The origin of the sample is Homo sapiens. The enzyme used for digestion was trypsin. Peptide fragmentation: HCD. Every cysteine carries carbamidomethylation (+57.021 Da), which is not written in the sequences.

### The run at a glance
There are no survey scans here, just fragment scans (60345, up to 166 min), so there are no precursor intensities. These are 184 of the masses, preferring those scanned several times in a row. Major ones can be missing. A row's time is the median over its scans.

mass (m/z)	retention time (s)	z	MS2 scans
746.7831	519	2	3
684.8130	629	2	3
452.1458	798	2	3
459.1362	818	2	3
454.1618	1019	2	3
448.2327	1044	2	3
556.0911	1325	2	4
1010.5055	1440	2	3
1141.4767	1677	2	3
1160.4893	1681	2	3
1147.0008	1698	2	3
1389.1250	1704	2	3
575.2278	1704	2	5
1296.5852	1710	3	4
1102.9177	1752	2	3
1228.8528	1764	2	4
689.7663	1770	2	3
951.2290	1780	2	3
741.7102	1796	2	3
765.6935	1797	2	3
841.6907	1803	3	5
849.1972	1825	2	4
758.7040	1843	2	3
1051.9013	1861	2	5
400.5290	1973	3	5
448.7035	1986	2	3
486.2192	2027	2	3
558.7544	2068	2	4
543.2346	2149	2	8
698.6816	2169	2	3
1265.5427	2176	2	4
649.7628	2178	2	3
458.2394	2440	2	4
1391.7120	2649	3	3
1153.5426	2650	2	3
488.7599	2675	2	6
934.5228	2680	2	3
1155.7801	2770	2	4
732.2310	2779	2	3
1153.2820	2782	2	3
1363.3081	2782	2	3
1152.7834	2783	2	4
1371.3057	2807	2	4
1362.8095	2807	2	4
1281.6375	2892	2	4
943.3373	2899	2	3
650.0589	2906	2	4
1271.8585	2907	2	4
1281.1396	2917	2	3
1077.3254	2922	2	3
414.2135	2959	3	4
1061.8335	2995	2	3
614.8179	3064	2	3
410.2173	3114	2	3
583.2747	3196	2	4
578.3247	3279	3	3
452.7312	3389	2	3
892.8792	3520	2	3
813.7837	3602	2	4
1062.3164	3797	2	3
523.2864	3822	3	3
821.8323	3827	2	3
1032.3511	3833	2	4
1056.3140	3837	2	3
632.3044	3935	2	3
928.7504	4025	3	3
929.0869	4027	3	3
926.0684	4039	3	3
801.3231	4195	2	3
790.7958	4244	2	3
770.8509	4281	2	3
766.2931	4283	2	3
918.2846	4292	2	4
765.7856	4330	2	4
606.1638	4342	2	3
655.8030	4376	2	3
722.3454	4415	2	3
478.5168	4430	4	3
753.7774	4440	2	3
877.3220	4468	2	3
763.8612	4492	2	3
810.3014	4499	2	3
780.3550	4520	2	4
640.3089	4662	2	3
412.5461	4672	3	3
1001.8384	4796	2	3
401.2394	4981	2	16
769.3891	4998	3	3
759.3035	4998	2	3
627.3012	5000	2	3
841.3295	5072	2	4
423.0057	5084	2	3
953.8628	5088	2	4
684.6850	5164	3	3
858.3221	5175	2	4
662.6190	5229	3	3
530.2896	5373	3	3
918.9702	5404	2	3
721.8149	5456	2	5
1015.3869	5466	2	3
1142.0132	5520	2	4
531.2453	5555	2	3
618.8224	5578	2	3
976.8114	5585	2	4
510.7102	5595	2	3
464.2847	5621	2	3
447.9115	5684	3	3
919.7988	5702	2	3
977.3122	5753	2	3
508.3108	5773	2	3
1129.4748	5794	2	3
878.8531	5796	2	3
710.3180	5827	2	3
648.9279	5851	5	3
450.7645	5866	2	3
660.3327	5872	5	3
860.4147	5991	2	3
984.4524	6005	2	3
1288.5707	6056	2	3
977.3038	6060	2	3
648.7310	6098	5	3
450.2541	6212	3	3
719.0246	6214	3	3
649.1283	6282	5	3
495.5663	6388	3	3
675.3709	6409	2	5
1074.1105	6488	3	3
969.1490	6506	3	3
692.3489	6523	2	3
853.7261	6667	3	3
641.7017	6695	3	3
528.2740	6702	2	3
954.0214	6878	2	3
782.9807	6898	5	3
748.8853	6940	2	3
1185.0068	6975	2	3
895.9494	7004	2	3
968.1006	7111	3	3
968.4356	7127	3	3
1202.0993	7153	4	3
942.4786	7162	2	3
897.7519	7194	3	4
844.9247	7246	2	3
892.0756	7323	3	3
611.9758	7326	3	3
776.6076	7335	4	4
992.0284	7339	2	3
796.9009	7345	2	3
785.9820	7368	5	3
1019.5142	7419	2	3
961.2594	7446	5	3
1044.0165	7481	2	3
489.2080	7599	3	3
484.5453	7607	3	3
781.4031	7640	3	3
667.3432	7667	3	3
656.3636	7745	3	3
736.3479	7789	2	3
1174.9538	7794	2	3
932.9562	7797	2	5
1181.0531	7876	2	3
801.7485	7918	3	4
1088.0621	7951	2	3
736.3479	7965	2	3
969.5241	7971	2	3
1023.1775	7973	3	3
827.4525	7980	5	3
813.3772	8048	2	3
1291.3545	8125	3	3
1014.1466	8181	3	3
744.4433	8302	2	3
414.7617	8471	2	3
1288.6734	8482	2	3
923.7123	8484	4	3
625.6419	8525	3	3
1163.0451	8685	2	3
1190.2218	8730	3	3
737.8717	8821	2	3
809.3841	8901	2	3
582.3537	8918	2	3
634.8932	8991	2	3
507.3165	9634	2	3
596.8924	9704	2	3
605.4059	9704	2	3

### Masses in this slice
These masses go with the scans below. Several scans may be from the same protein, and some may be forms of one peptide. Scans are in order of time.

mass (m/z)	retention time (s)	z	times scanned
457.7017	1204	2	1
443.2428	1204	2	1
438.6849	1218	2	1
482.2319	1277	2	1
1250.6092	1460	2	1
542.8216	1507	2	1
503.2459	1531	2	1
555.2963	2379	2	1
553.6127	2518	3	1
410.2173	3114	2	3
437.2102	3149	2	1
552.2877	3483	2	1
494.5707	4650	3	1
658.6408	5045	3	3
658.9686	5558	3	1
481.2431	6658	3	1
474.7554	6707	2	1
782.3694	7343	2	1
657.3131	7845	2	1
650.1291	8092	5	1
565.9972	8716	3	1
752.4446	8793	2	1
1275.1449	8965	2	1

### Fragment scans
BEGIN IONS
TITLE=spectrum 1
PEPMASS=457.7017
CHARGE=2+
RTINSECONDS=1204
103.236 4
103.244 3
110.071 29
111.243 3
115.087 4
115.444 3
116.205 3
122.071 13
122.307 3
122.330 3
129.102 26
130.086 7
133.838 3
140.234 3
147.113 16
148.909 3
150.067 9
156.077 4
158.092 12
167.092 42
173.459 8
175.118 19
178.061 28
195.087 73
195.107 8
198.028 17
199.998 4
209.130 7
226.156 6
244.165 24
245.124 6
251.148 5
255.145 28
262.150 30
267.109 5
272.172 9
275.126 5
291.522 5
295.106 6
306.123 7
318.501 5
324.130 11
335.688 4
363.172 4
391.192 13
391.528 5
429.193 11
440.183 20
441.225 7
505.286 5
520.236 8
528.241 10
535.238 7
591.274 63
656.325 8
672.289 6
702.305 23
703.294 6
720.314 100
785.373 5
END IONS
Annotation: y1 +R (175.12); y2 +S (262.15); y3 +E (391.19); y4 +E (520.24); y5 +A (591.27); y6 +E (720.31); y7++ +H (429.19); b2 +GH (195.09); b3 +E (324.13); y1-NH3 (158.09); y2-NH3 (245.12); y6-H2O (702.31); y6-NH3 (703.29); b3-H2O (306.12); a2 (167.09); int HE (267.11); imm(H) (110.07)
Proposed peptide: GHEAEESR (confidence 0.99)
Source protein: Oxysterol-binding protein 1 (OSBP, P22059)

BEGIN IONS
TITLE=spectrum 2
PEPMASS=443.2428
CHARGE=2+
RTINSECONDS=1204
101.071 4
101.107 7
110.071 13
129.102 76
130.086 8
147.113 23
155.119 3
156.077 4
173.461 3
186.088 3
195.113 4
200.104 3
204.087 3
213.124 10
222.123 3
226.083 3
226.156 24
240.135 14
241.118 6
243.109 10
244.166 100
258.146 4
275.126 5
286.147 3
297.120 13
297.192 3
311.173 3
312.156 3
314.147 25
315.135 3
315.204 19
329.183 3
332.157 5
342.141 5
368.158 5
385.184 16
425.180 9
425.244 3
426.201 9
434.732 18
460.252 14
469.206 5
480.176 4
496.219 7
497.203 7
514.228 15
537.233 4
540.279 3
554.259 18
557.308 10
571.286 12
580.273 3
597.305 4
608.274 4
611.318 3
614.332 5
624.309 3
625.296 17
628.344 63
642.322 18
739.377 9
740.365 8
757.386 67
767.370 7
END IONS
Annotation: y1 +K (147.11); y2 +P (244.17); y3 +A (315.20); y5 +NQ (557.31); y6 +A (628.34); y7 +E (757.39); b2 +KE (258.15); b3 +A (329.18); b5 +NQ (571.29); b5++ (286.15); b6 +A (642.32); b7 +P (739.38); y1-H2O (129.10); y1-NH3 (130.09); y2-H2O (226.16); y3-H2O (297.19); y5-NH3 (540.28); y6-NH3 (611.32); y7-NH3 (740.37); b2-H2O (240.14); b2-NH3 (241.12); b3-H2O (311.17); b3-NH3 (312.16); b4-NH3 (426.20); b5-NH3 (554.26); b6-H2O (624.31); b6-NH3 (625.30); a1 (101.11); a6 (614.33); p-NH3++ (434.73); int AN (186.09); int QA (200.10); int NQ (243.11); int ANQ (314.15); int ANQA (385.18); imm(Q) (101.07)
Proposed peptide: KEANQAPK (confidence 0.99)
Source protein: Leucine-rich repeat-containing protein 59 (LRRC59, Q96AG4)

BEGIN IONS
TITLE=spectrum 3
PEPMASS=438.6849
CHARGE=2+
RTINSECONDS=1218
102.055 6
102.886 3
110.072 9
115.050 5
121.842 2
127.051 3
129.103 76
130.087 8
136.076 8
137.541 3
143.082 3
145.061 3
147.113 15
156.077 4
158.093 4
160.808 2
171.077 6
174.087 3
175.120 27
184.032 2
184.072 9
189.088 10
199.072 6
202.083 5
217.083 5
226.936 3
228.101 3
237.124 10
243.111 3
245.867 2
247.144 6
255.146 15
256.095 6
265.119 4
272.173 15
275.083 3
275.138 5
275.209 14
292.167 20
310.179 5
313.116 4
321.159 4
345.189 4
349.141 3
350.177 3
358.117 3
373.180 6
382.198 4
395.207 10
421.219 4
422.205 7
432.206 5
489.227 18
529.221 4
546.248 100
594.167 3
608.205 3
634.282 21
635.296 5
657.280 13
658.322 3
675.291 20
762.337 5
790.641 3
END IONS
Annotation: y1 +R (175.12); y2 +P (272.17); y3 +C (432.21); y4 +G (489.23); y5 +G (546.25); y6 +E (675.29); b2 +GG (115.05); b3 +S (202.08); y1-NH3 (158.09); y2-NH3 (255.15); y5-NH3 (529.22); y6-H2O (657.28); b3-H2O (184.07); b4-H2O (313.12); a3 (174.09); int GS-H2O (127.05); int GS (145.06); int SE-CO (189.09); int SE-H2O (199.07); int SE (217.08); int GGC (275.08); imm(E) (102.06)
Proposed peptide: GGSEGGCPR (confidence 0.99)
Source protein: Stromal cell-derived factor 2-like protein 1 (SDF2L1, Q9HCN8)

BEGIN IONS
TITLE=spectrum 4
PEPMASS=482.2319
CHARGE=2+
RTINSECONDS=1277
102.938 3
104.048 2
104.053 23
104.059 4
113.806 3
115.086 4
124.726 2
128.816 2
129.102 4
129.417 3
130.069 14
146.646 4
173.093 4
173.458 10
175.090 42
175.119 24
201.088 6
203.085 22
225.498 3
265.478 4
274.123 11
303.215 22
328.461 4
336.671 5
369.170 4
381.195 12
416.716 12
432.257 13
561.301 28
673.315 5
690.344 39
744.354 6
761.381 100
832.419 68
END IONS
Annotation: y1 +R (175.12); y2 +K (303.22); y3 +E (432.26); y4 +E (561.30); y5 +E (690.34); y6 +A (761.38); y6++ (381.20); y7 +A (832.42); y7++ (416.72); b2 +MA (203.09); b3 +A (274.12); y5-NH3 (673.32); y5-H2O++ (336.67); y6-NH3 (744.35); a2 (175.09); int AE-CO (173.09); int AE (201.09); imm(M) (104.05)
Proposed peptide: MAAEEEKR (confidence 0.99)
Source protein: Adenylosuccinate lyase (ADSL, P30566)

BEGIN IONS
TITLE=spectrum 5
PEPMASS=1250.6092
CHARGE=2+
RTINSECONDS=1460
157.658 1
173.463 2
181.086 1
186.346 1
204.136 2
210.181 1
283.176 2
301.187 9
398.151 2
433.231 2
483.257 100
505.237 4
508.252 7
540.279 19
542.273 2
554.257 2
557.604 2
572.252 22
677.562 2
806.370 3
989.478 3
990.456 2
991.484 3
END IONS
Annotation: b5 (483.26); b6 +G (540.28); b10 (989.48)
Proposed peptide: GQLPSGSSQFPHGQKGQHYFGQK (confidence 0.45)
Source protein: Semenogelin-2 (SEMG2, Q02383), if the peptide is right

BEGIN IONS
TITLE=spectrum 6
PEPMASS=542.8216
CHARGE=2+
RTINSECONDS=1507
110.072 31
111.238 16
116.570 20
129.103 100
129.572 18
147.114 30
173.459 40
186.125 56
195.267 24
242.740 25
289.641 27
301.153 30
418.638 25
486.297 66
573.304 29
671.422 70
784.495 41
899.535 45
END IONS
Annotation: y1 +K (147.11); y4 +PIE (486.30); y6 +GK (671.42); y7 +I (784.50); y8 +D (899.54); b2 +GK (186.13); b3 +D (301.15); y1-H2O (129.10)
Proposed peptide: GKDIGKPIEK (confidence 0.90)
Source protein: Endothelial differentiation-related factor 1 (EDF1, O60869)

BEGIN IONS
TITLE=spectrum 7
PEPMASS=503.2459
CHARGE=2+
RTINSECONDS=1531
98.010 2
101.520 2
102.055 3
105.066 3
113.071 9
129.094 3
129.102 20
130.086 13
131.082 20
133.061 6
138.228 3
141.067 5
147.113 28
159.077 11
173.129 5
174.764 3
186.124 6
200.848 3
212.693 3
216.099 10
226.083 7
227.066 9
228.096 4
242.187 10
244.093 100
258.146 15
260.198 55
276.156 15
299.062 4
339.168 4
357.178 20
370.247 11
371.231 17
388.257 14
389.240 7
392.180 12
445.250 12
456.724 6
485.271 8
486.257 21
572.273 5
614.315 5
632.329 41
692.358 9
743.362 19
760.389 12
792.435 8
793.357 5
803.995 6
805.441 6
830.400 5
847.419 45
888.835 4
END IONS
Annotation: y1 +K (147.11); y2 +E (276.16); y3 +I (389.24); y5 +EN (632.33); y6 +Q (760.39); y7 +S (847.42); b2 +GT (159.08); y1-H2O (129.10); y1-NH3 (130.09); y2-H2O (258.15); y3-H2O (371.23); y4-H2O (485.27); y4-NH3 (486.26); y5-H2O (614.32); y6-NH3 (743.36); y7-NH3 (830.40); b2-H2O (141.07); b3-H2O (228.10); a2 (131.08); int SQ (216.10); int EN-H2O (226.08); int EN (244.09); int ENI-H2O (339.17); int ENI (357.18); imm(E) (102.06)
Proposed peptide: GTSQENIEK (confidence 0.99)
Source protein: Phytanoyl-CoA dioxygenase, peroxisomal (PHYH, O14832)

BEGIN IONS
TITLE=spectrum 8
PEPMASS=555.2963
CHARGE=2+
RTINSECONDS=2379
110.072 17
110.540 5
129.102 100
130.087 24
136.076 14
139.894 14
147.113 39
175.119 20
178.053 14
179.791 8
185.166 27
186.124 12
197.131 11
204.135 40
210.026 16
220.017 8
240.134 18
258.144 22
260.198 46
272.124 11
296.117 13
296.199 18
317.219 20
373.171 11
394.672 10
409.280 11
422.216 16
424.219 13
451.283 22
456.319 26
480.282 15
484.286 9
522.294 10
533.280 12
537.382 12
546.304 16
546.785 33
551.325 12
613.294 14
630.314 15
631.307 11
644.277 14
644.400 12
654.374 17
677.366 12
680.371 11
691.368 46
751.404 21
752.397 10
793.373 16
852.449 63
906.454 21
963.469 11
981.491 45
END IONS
Annotation: y1 +K (147.11); y2 +G (204.14); y3 +L (317.22); y4 +Y (480.28); y5 +A (551.33); y6 +E (680.37); y7 +A (751.40); y8 +T (852.45); y9 +E (981.49); b2 +KE (258.14); b6 (630.31); b7 +Y (793.37); b8 +L (906.45); b9 +G (963.47); y1-H2O (129.10); y1-NH3 (130.09); y2-H2O (186.12); b2-H2O (240.13); b6-NH3 (613.29); p-NH3++ (546.79); int AEA (272.12); int TAEA (373.17); imm(Y) (136.08)
Proposed peptide: KETAEAYLGK (confidence 0.99)
Source protein: Endoplasmic reticulum chaperone BiP (HSPA5, P11021)

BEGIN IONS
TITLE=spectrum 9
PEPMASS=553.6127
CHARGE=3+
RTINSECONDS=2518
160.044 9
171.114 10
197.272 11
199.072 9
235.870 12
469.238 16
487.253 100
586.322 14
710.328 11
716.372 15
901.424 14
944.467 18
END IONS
Annotation: y4 (487.25); y5 +V (586.32); y8 +GEE (901.42); b10 (944.47); y4-H2O (469.24)
Proposed peptide: KAALSASEGEEVPQDK (confidence 0.90)
Source protein: Apoptosis-inducing factor 1, mitochondrial (AIFM1, O95831)

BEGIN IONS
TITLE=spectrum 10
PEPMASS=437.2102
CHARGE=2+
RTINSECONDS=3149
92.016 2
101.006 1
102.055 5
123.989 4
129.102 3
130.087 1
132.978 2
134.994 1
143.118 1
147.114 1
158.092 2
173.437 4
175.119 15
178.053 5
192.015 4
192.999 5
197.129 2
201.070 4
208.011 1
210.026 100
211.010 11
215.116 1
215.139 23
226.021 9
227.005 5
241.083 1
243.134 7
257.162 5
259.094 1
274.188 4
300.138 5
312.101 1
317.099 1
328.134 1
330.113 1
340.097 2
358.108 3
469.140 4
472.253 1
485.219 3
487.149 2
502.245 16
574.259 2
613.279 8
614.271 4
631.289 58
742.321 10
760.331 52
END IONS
Annotation: y1 +K (147.11); y5 (631.29); y6 +E (760.33); b2 +LE (243.13); y1-H2O (129.10); y1-NH3 (130.09); y5-H2O (613.28); y5-NH3 (614.27); y6-H2O (742.32); a2 (215.14); imm(E) (102.06)
Proposed peptide: LEAHM[Oxidation]EK (confidence 0.80)
Source protein: Protein Hook homolog 1 (HOOK1, Q9UJC3), if the peptide is right

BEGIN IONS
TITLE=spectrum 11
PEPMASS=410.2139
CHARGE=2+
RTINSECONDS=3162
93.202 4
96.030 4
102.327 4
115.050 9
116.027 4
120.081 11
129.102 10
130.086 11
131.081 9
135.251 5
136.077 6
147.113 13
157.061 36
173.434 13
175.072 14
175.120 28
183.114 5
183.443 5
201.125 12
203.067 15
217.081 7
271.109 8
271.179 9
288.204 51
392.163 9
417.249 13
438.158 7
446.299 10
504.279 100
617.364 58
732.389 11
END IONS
Annotation: y1 +R (175.12); y2 +L (288.20); y3 +E (417.25); y4 +S (504.28); y5 +L (617.36); y6 +D (732.39); b2 +SD (203.07); y2-NH3 (271.18); a2 (175.07); int LS-H2O (183.11); int LS (201.13); int SE (217.08)
Proposed peptide: SDLSELR (confidence 0.98)
Source protein: Ras-related protein Rab-43 (RAB43, Q86YS6) (or a close relative)

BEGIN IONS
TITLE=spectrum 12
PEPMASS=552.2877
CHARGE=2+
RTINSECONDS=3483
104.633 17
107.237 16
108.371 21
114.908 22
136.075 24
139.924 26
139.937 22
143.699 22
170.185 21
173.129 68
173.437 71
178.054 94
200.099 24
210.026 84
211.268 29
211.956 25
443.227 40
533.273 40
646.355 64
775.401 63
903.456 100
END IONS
Annotation: y4 (533.27); y5 +L (646.36); y6 +E (775.40); y7 +Q (903.46); y7-H2O++ (443.23); a2 (173.13)
Proposed peptide: SLQELEQTR (confidence 0.99)
Source protein: Required for excision 1-B domain-containing protein (REX1BD, Q96EN9)

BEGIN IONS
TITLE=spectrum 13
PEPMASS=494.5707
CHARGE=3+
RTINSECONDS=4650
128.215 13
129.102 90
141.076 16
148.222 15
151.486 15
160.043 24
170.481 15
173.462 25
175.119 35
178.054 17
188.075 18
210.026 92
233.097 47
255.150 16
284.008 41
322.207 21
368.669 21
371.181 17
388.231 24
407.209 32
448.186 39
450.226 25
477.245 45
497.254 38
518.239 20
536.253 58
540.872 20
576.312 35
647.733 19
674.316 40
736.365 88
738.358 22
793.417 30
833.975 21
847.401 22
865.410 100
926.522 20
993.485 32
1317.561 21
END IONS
Annotation: y1 +R (175.12); y3 +TM (407.21); y4 +E (536.25); y6 +SI (736.37); y7 +E (865.41); y8++ +K (497.25); y4-H2O (518.24); y7-H2O (847.40); a2 (233.10)
Proposed peptide: MEDIKESIETMR (confidence 0.99)
Source protein: Transmembrane emp24 domain-containing protein 1 (TMED1, Q13445)

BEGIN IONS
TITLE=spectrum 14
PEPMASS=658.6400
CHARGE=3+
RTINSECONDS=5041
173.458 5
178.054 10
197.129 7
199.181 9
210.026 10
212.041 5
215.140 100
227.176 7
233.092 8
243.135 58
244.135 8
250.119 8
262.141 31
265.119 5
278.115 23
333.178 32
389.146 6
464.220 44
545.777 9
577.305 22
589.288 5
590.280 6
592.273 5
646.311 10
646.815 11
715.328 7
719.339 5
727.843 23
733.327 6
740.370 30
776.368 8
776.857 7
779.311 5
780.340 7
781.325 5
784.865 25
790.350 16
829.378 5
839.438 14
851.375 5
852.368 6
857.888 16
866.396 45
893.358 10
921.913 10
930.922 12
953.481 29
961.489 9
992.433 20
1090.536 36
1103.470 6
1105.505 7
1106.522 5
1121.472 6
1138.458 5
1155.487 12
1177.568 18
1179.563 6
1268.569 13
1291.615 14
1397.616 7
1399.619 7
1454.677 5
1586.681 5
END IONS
Annotation: y2 +DK (262.14); y3 +A (333.18); y4 +M (464.22); y5 +I (577.31); y6 +Y (740.37); y7 +V (839.44); y8 +N (953.48); y9 +H (1090.54); y9++ (545.78); y10 +S (1177.57); y10++ (589.29); y11 +N (1291.62); y11++ (646.31); y12 +Y (1454.68); y12++ (727.84); y13++ +N (784.87); y14++ +Y (866.40); y15++ +E (930.92); b2 +LE (243.14); b11 (1397.62); y14-NH3++ (857.89); y15-H2O++ (921.91); a2 (215.14); int YN-CO (250.12); int YN (278.12); y11++ iso1 (646.82)
Proposed peptide: LEYNYNSHNVYIMADK (confidence 0.99)
Source protein: Green fluorescent protein (GFP, P42212, Aequorea victoria)

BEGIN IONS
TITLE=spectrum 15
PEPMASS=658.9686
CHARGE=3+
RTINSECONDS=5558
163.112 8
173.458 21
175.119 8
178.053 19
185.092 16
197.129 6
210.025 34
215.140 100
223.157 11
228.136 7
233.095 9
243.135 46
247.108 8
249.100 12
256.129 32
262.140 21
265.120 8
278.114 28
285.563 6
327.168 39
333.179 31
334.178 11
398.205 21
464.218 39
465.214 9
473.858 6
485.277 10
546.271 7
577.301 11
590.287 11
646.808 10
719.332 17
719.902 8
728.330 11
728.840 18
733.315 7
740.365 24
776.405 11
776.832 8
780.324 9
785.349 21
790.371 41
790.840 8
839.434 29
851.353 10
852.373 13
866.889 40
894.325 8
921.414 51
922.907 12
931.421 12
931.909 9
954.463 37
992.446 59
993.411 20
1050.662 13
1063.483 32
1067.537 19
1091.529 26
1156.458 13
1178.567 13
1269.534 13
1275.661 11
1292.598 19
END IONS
Compared with scan 14, this peptide measures about 0.99 Da heavier. The peaks in common include scan 14's b2, y2, y3, y4, y5, y6 and y7. Shifted by that mass, divided by the ion's charge: scan 14's y8 to 954.46, y9 to 1091.53, y9++ to 546.27, y10 to 1178.57, y11 to 1292.60.
Annotation: y2 +DK (262.14); y3 +A (333.18); y4 +M (464.22); y5 +I (577.30); y6 +Y (740.37); y7 +V (839.43); y8 +N[Deamidated] (954.46); y9 +H (1091.53); y9++ (546.27); y10 +S (1178.57); y11 +N (1292.60); y11++ (646.81); y12++ +Y (728.33); y13++ +N (785.35); y14++ +Y (866.89); y15++ +E (931.42); b2 +LE (243.14); y12-H2O++ (719.33); y13-NH3++ (776.83); y15-NH3++ (922.91); b6-NH3 (780.32); a2 (215.14); int YN (278.11)
Proposed peptide: LEYNYNSHN[Deamidated]VYIMADK (confidence 0.99)
Source protein: Green fluorescent protein (GFP, P42212, Aequorea victoria)

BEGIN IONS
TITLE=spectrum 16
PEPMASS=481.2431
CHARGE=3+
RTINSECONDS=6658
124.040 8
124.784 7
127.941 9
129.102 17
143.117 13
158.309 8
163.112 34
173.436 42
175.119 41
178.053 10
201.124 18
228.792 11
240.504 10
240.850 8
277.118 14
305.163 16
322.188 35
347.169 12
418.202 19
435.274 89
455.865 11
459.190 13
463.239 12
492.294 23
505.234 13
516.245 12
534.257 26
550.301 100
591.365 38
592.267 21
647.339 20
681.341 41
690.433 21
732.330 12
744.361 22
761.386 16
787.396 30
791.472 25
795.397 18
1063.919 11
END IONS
Annotation: y1 +R (175.12); y2 +F (322.19); y3 +L (435.27); y4 +D (550.30); y5 +M (681.34); b4 (534.26); b5 +L (647.34); b6 +N (761.39); y2-NH3 (305.16); b4-H2O (516.25); b6-NH3 (744.36); int FE (277.12)
Proposed peptide: KFEELNMDLFR (confidence 0.99)
Source protein: Endoplasmic reticulum chaperone BiP (HSPA5, P11021)

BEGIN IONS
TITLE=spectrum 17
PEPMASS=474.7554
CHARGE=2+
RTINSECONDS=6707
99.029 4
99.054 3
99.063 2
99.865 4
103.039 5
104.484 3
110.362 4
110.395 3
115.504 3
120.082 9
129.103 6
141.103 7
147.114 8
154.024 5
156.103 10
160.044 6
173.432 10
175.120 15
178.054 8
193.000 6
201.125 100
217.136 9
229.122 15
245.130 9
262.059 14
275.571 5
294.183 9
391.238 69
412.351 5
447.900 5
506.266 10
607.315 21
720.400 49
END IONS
Annotation: y1 +K (147.11); y2 +F (294.18); y3 +P (391.24); y4 +D (506.27); y5 +T (607.32); y6 +I (720.40); b2 +DI (229.12); y1-H2O (129.10); a2 (201.13); int PF-CO (217.14); int PF (245.13); imm(F) (120.08)
Proposed peptide: DIITDPFK (confidence 0.99)
Source protein: Arsenite methyltransferase (AS3MT, Q9HBK9)

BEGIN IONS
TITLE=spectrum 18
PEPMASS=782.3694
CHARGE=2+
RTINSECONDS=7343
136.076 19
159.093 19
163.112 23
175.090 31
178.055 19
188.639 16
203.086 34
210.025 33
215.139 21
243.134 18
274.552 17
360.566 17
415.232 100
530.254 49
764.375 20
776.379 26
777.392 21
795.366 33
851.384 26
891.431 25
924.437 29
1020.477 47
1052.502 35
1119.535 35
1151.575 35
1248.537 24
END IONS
Annotation: y4 (415.23); y5 +D (530.25); y7 +FV (776.38); y8 +D (891.43); y9 +E (1020.48); y10 +V (1119.54); b2 +AM (203.09); a2 (175.09); int IE-CO (215.14); int IE (243.13)
Proposed peptide: AMIEVEDFVDPNGK (confidence 0.99)
Source protein: Golgi-specific brefeldin A-resistance guanine nucleotide exchange factor 1 (GBF1, Q92538)

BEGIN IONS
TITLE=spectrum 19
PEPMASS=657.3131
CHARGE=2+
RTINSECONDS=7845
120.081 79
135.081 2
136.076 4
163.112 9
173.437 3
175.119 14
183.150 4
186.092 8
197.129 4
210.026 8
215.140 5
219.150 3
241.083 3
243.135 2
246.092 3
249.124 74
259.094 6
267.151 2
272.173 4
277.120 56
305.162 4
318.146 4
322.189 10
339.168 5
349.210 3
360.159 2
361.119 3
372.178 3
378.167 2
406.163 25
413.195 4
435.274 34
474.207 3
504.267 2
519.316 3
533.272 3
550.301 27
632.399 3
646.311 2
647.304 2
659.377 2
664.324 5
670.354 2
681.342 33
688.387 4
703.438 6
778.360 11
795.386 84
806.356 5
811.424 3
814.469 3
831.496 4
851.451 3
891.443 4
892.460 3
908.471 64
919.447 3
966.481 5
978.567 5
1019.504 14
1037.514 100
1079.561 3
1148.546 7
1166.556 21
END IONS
Against scan 16, this peptide measures about 128.10 Da lighter. The peaks in common include that scan's y1, y2, y3, y4 and y5. Shifted by that mass: that scan's b4 to 406.16 (b3 here).
Annotation: y1 +R (175.12); y2 +F (322.19); y3 +L (435.27); y4 +D (550.30); y5 +M (681.34); y6 +N (795.39); y7 +L (908.47); y8 +E (1037.51); y9 +E (1166.56); b2 +FE (277.12); b3 +E (406.16); y2-NH3 (305.16); y4-NH3 (533.27); y6-NH3 (778.36); y7-NH3 (891.44); y8-H2O (1019.50); y9-H2O (1148.55); a2 (249.12); a3 (378.17); int EL-CO (215.14); int EE-H2O (241.08); int EL (243.14); int NM (246.09); int EE (259.09); int MDL (360.16); int NMD (361.12); int EEL (372.18); int LNMD (474.21); imm(F) (120.08)
Proposed peptide: FEELNMDLFR (confidence 0.99)
Source protein: Endoplasmic reticulum chaperone BiP (HSPA5, P11021)
Looks chimeric with: QHFPATPLLDYALEVEK (3+), giving b3 (413.20); y4 (504.27); y6 (688.39); y7 (851.45); y8 (966.48); y9 (1079.56)

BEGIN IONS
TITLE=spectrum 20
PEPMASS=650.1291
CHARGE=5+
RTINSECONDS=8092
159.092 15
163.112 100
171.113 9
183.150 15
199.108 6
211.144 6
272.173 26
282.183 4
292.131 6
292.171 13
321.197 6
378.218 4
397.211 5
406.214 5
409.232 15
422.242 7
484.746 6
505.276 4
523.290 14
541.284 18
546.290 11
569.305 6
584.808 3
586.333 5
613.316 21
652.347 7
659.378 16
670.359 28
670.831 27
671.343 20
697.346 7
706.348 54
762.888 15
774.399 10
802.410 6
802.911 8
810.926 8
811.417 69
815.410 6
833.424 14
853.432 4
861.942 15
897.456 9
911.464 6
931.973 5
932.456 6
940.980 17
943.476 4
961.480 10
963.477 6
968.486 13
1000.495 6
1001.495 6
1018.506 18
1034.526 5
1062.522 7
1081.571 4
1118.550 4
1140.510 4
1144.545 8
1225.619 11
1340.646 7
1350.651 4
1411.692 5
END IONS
Annotation: none made
Proposed peptide: unidentified

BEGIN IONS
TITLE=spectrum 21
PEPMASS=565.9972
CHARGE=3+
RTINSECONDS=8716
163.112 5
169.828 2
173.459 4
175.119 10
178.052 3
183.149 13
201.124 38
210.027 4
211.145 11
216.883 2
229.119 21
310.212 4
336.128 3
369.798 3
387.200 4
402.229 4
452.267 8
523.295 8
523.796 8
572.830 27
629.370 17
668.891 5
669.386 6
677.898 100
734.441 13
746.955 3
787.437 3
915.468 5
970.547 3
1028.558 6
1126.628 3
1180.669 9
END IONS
Annotation: y1 +R (175.12); y3 +PD (387.20); y6++ +FLR (402.23); y8++ +LE (523.30); y9++ +V (572.83); y10++ +L (629.37); y11++ +P (677.90); y11+++ (452.27); y12++ +I (734.44); b2 +DI (229.12); y7-NH3 (915.47); y8-NH3 (1028.56); y9-H2O (1126.63); y11-H2O++ (668.89); y11-NH3++ (669.39); a2 (201.12); int IP-CO (183.15); int IP (211.15); int PLV (310.21); y8++ iso1 (523.80)
Proposed peptide: DIIPLVLEFLRPDR (confidence 0.99)
Source protein: Proteasome activator complex subunit 4 (PSME4, Q14997)

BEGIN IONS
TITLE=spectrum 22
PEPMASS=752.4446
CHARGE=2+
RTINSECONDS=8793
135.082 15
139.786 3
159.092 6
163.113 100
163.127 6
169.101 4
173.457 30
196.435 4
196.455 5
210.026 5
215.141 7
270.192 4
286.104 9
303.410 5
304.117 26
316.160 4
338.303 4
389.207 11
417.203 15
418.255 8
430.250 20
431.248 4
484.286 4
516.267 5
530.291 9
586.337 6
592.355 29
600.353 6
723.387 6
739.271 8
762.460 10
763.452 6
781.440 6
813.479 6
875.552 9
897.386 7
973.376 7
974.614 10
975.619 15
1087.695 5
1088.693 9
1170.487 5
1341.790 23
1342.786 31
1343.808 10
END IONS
Annotation: y7 (875.55); y9 +VL (1087.70); b4 (417.20); b5 +V (516.27); y10-NH3++ (600.35)
Proposed peptide: VTSEVLTCIKLIK (confidence 0.90)
Source protein: ATP-binding cassette sub-family C member 11 (ABCC11, Q96J66)

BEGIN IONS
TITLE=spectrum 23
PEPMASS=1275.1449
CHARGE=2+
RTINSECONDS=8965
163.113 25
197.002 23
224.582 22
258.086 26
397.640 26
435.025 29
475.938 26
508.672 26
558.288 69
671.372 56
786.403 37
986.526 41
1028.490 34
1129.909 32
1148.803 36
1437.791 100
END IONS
Annotation: y5 (558.29); y6 +L (671.37); y7 +D (786.40); y9 +SI (986.53); y13 (1437.79)
Proposed peptide: ELDFMSFLEPQIISIDLPQDAK (confidence 0.60)
Source protein: Reelin (RELN, P78509), if the peptide is right

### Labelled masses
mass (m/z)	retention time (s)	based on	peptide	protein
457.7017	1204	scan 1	GHEAEESR	OSBP
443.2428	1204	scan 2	KEANQAPK	LRRC59
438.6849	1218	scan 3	GGSEGGCPR	SDF2L1
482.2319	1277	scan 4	MAAEEEKR	ADSL
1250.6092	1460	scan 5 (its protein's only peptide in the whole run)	GQLPSGSSQFPHGQKGQHYFGQK (only a guess)	SEMG2, if the peptide is right (rests on one peptide)
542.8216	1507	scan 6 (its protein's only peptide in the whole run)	GKDIGKPIEK	EDF1 (rests on one peptide)
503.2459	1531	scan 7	GTSQENIEK	PHYH
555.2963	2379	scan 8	KETAEAYLGK	HSPA5
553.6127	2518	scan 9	KAALSASEGEEVPQDK	AIFM1
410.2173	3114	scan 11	SDLSELR	RAB43 (or a close relative)
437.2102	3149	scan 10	LEAHM[Oxidation]EK (uncertain)	HOOK1, if the peptide is right
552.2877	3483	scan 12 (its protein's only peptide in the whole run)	SLQELEQTR	REX1BD (rests on one peptide)
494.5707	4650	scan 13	MEDIKESIETMR	TMED1
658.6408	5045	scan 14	LEYNYNSHNVYIMADK	GFP
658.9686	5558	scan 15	LEYNYNSHN[Deamidated]VYIMADK	GFP
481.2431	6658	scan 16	KFEELNMDLFR	HSPA5
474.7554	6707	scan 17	DIITDPFK	AS3MT
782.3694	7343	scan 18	AMIEVEDFVDPNGK	GBF1
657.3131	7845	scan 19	FEELNMDLFR	HSPA5
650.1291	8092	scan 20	unknown	-
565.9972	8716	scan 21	DIIPLVLEFLRPDR	PSME4
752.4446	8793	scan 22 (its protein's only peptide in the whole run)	VTSEVLTCIKLIK	ABCC11 (rests on one peptide)
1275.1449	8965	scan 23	ELDFMSFLEPQIISIDLPQDAK (uncertain)	RELN, if the peptide is right

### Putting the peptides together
- Scans 8, 16 and 19: 3 peptides of Endoplasmic reticulum chaperone BiP (HSPA5, P11021). These scans cover residues 154-163 and 326-336 of its 654 residues.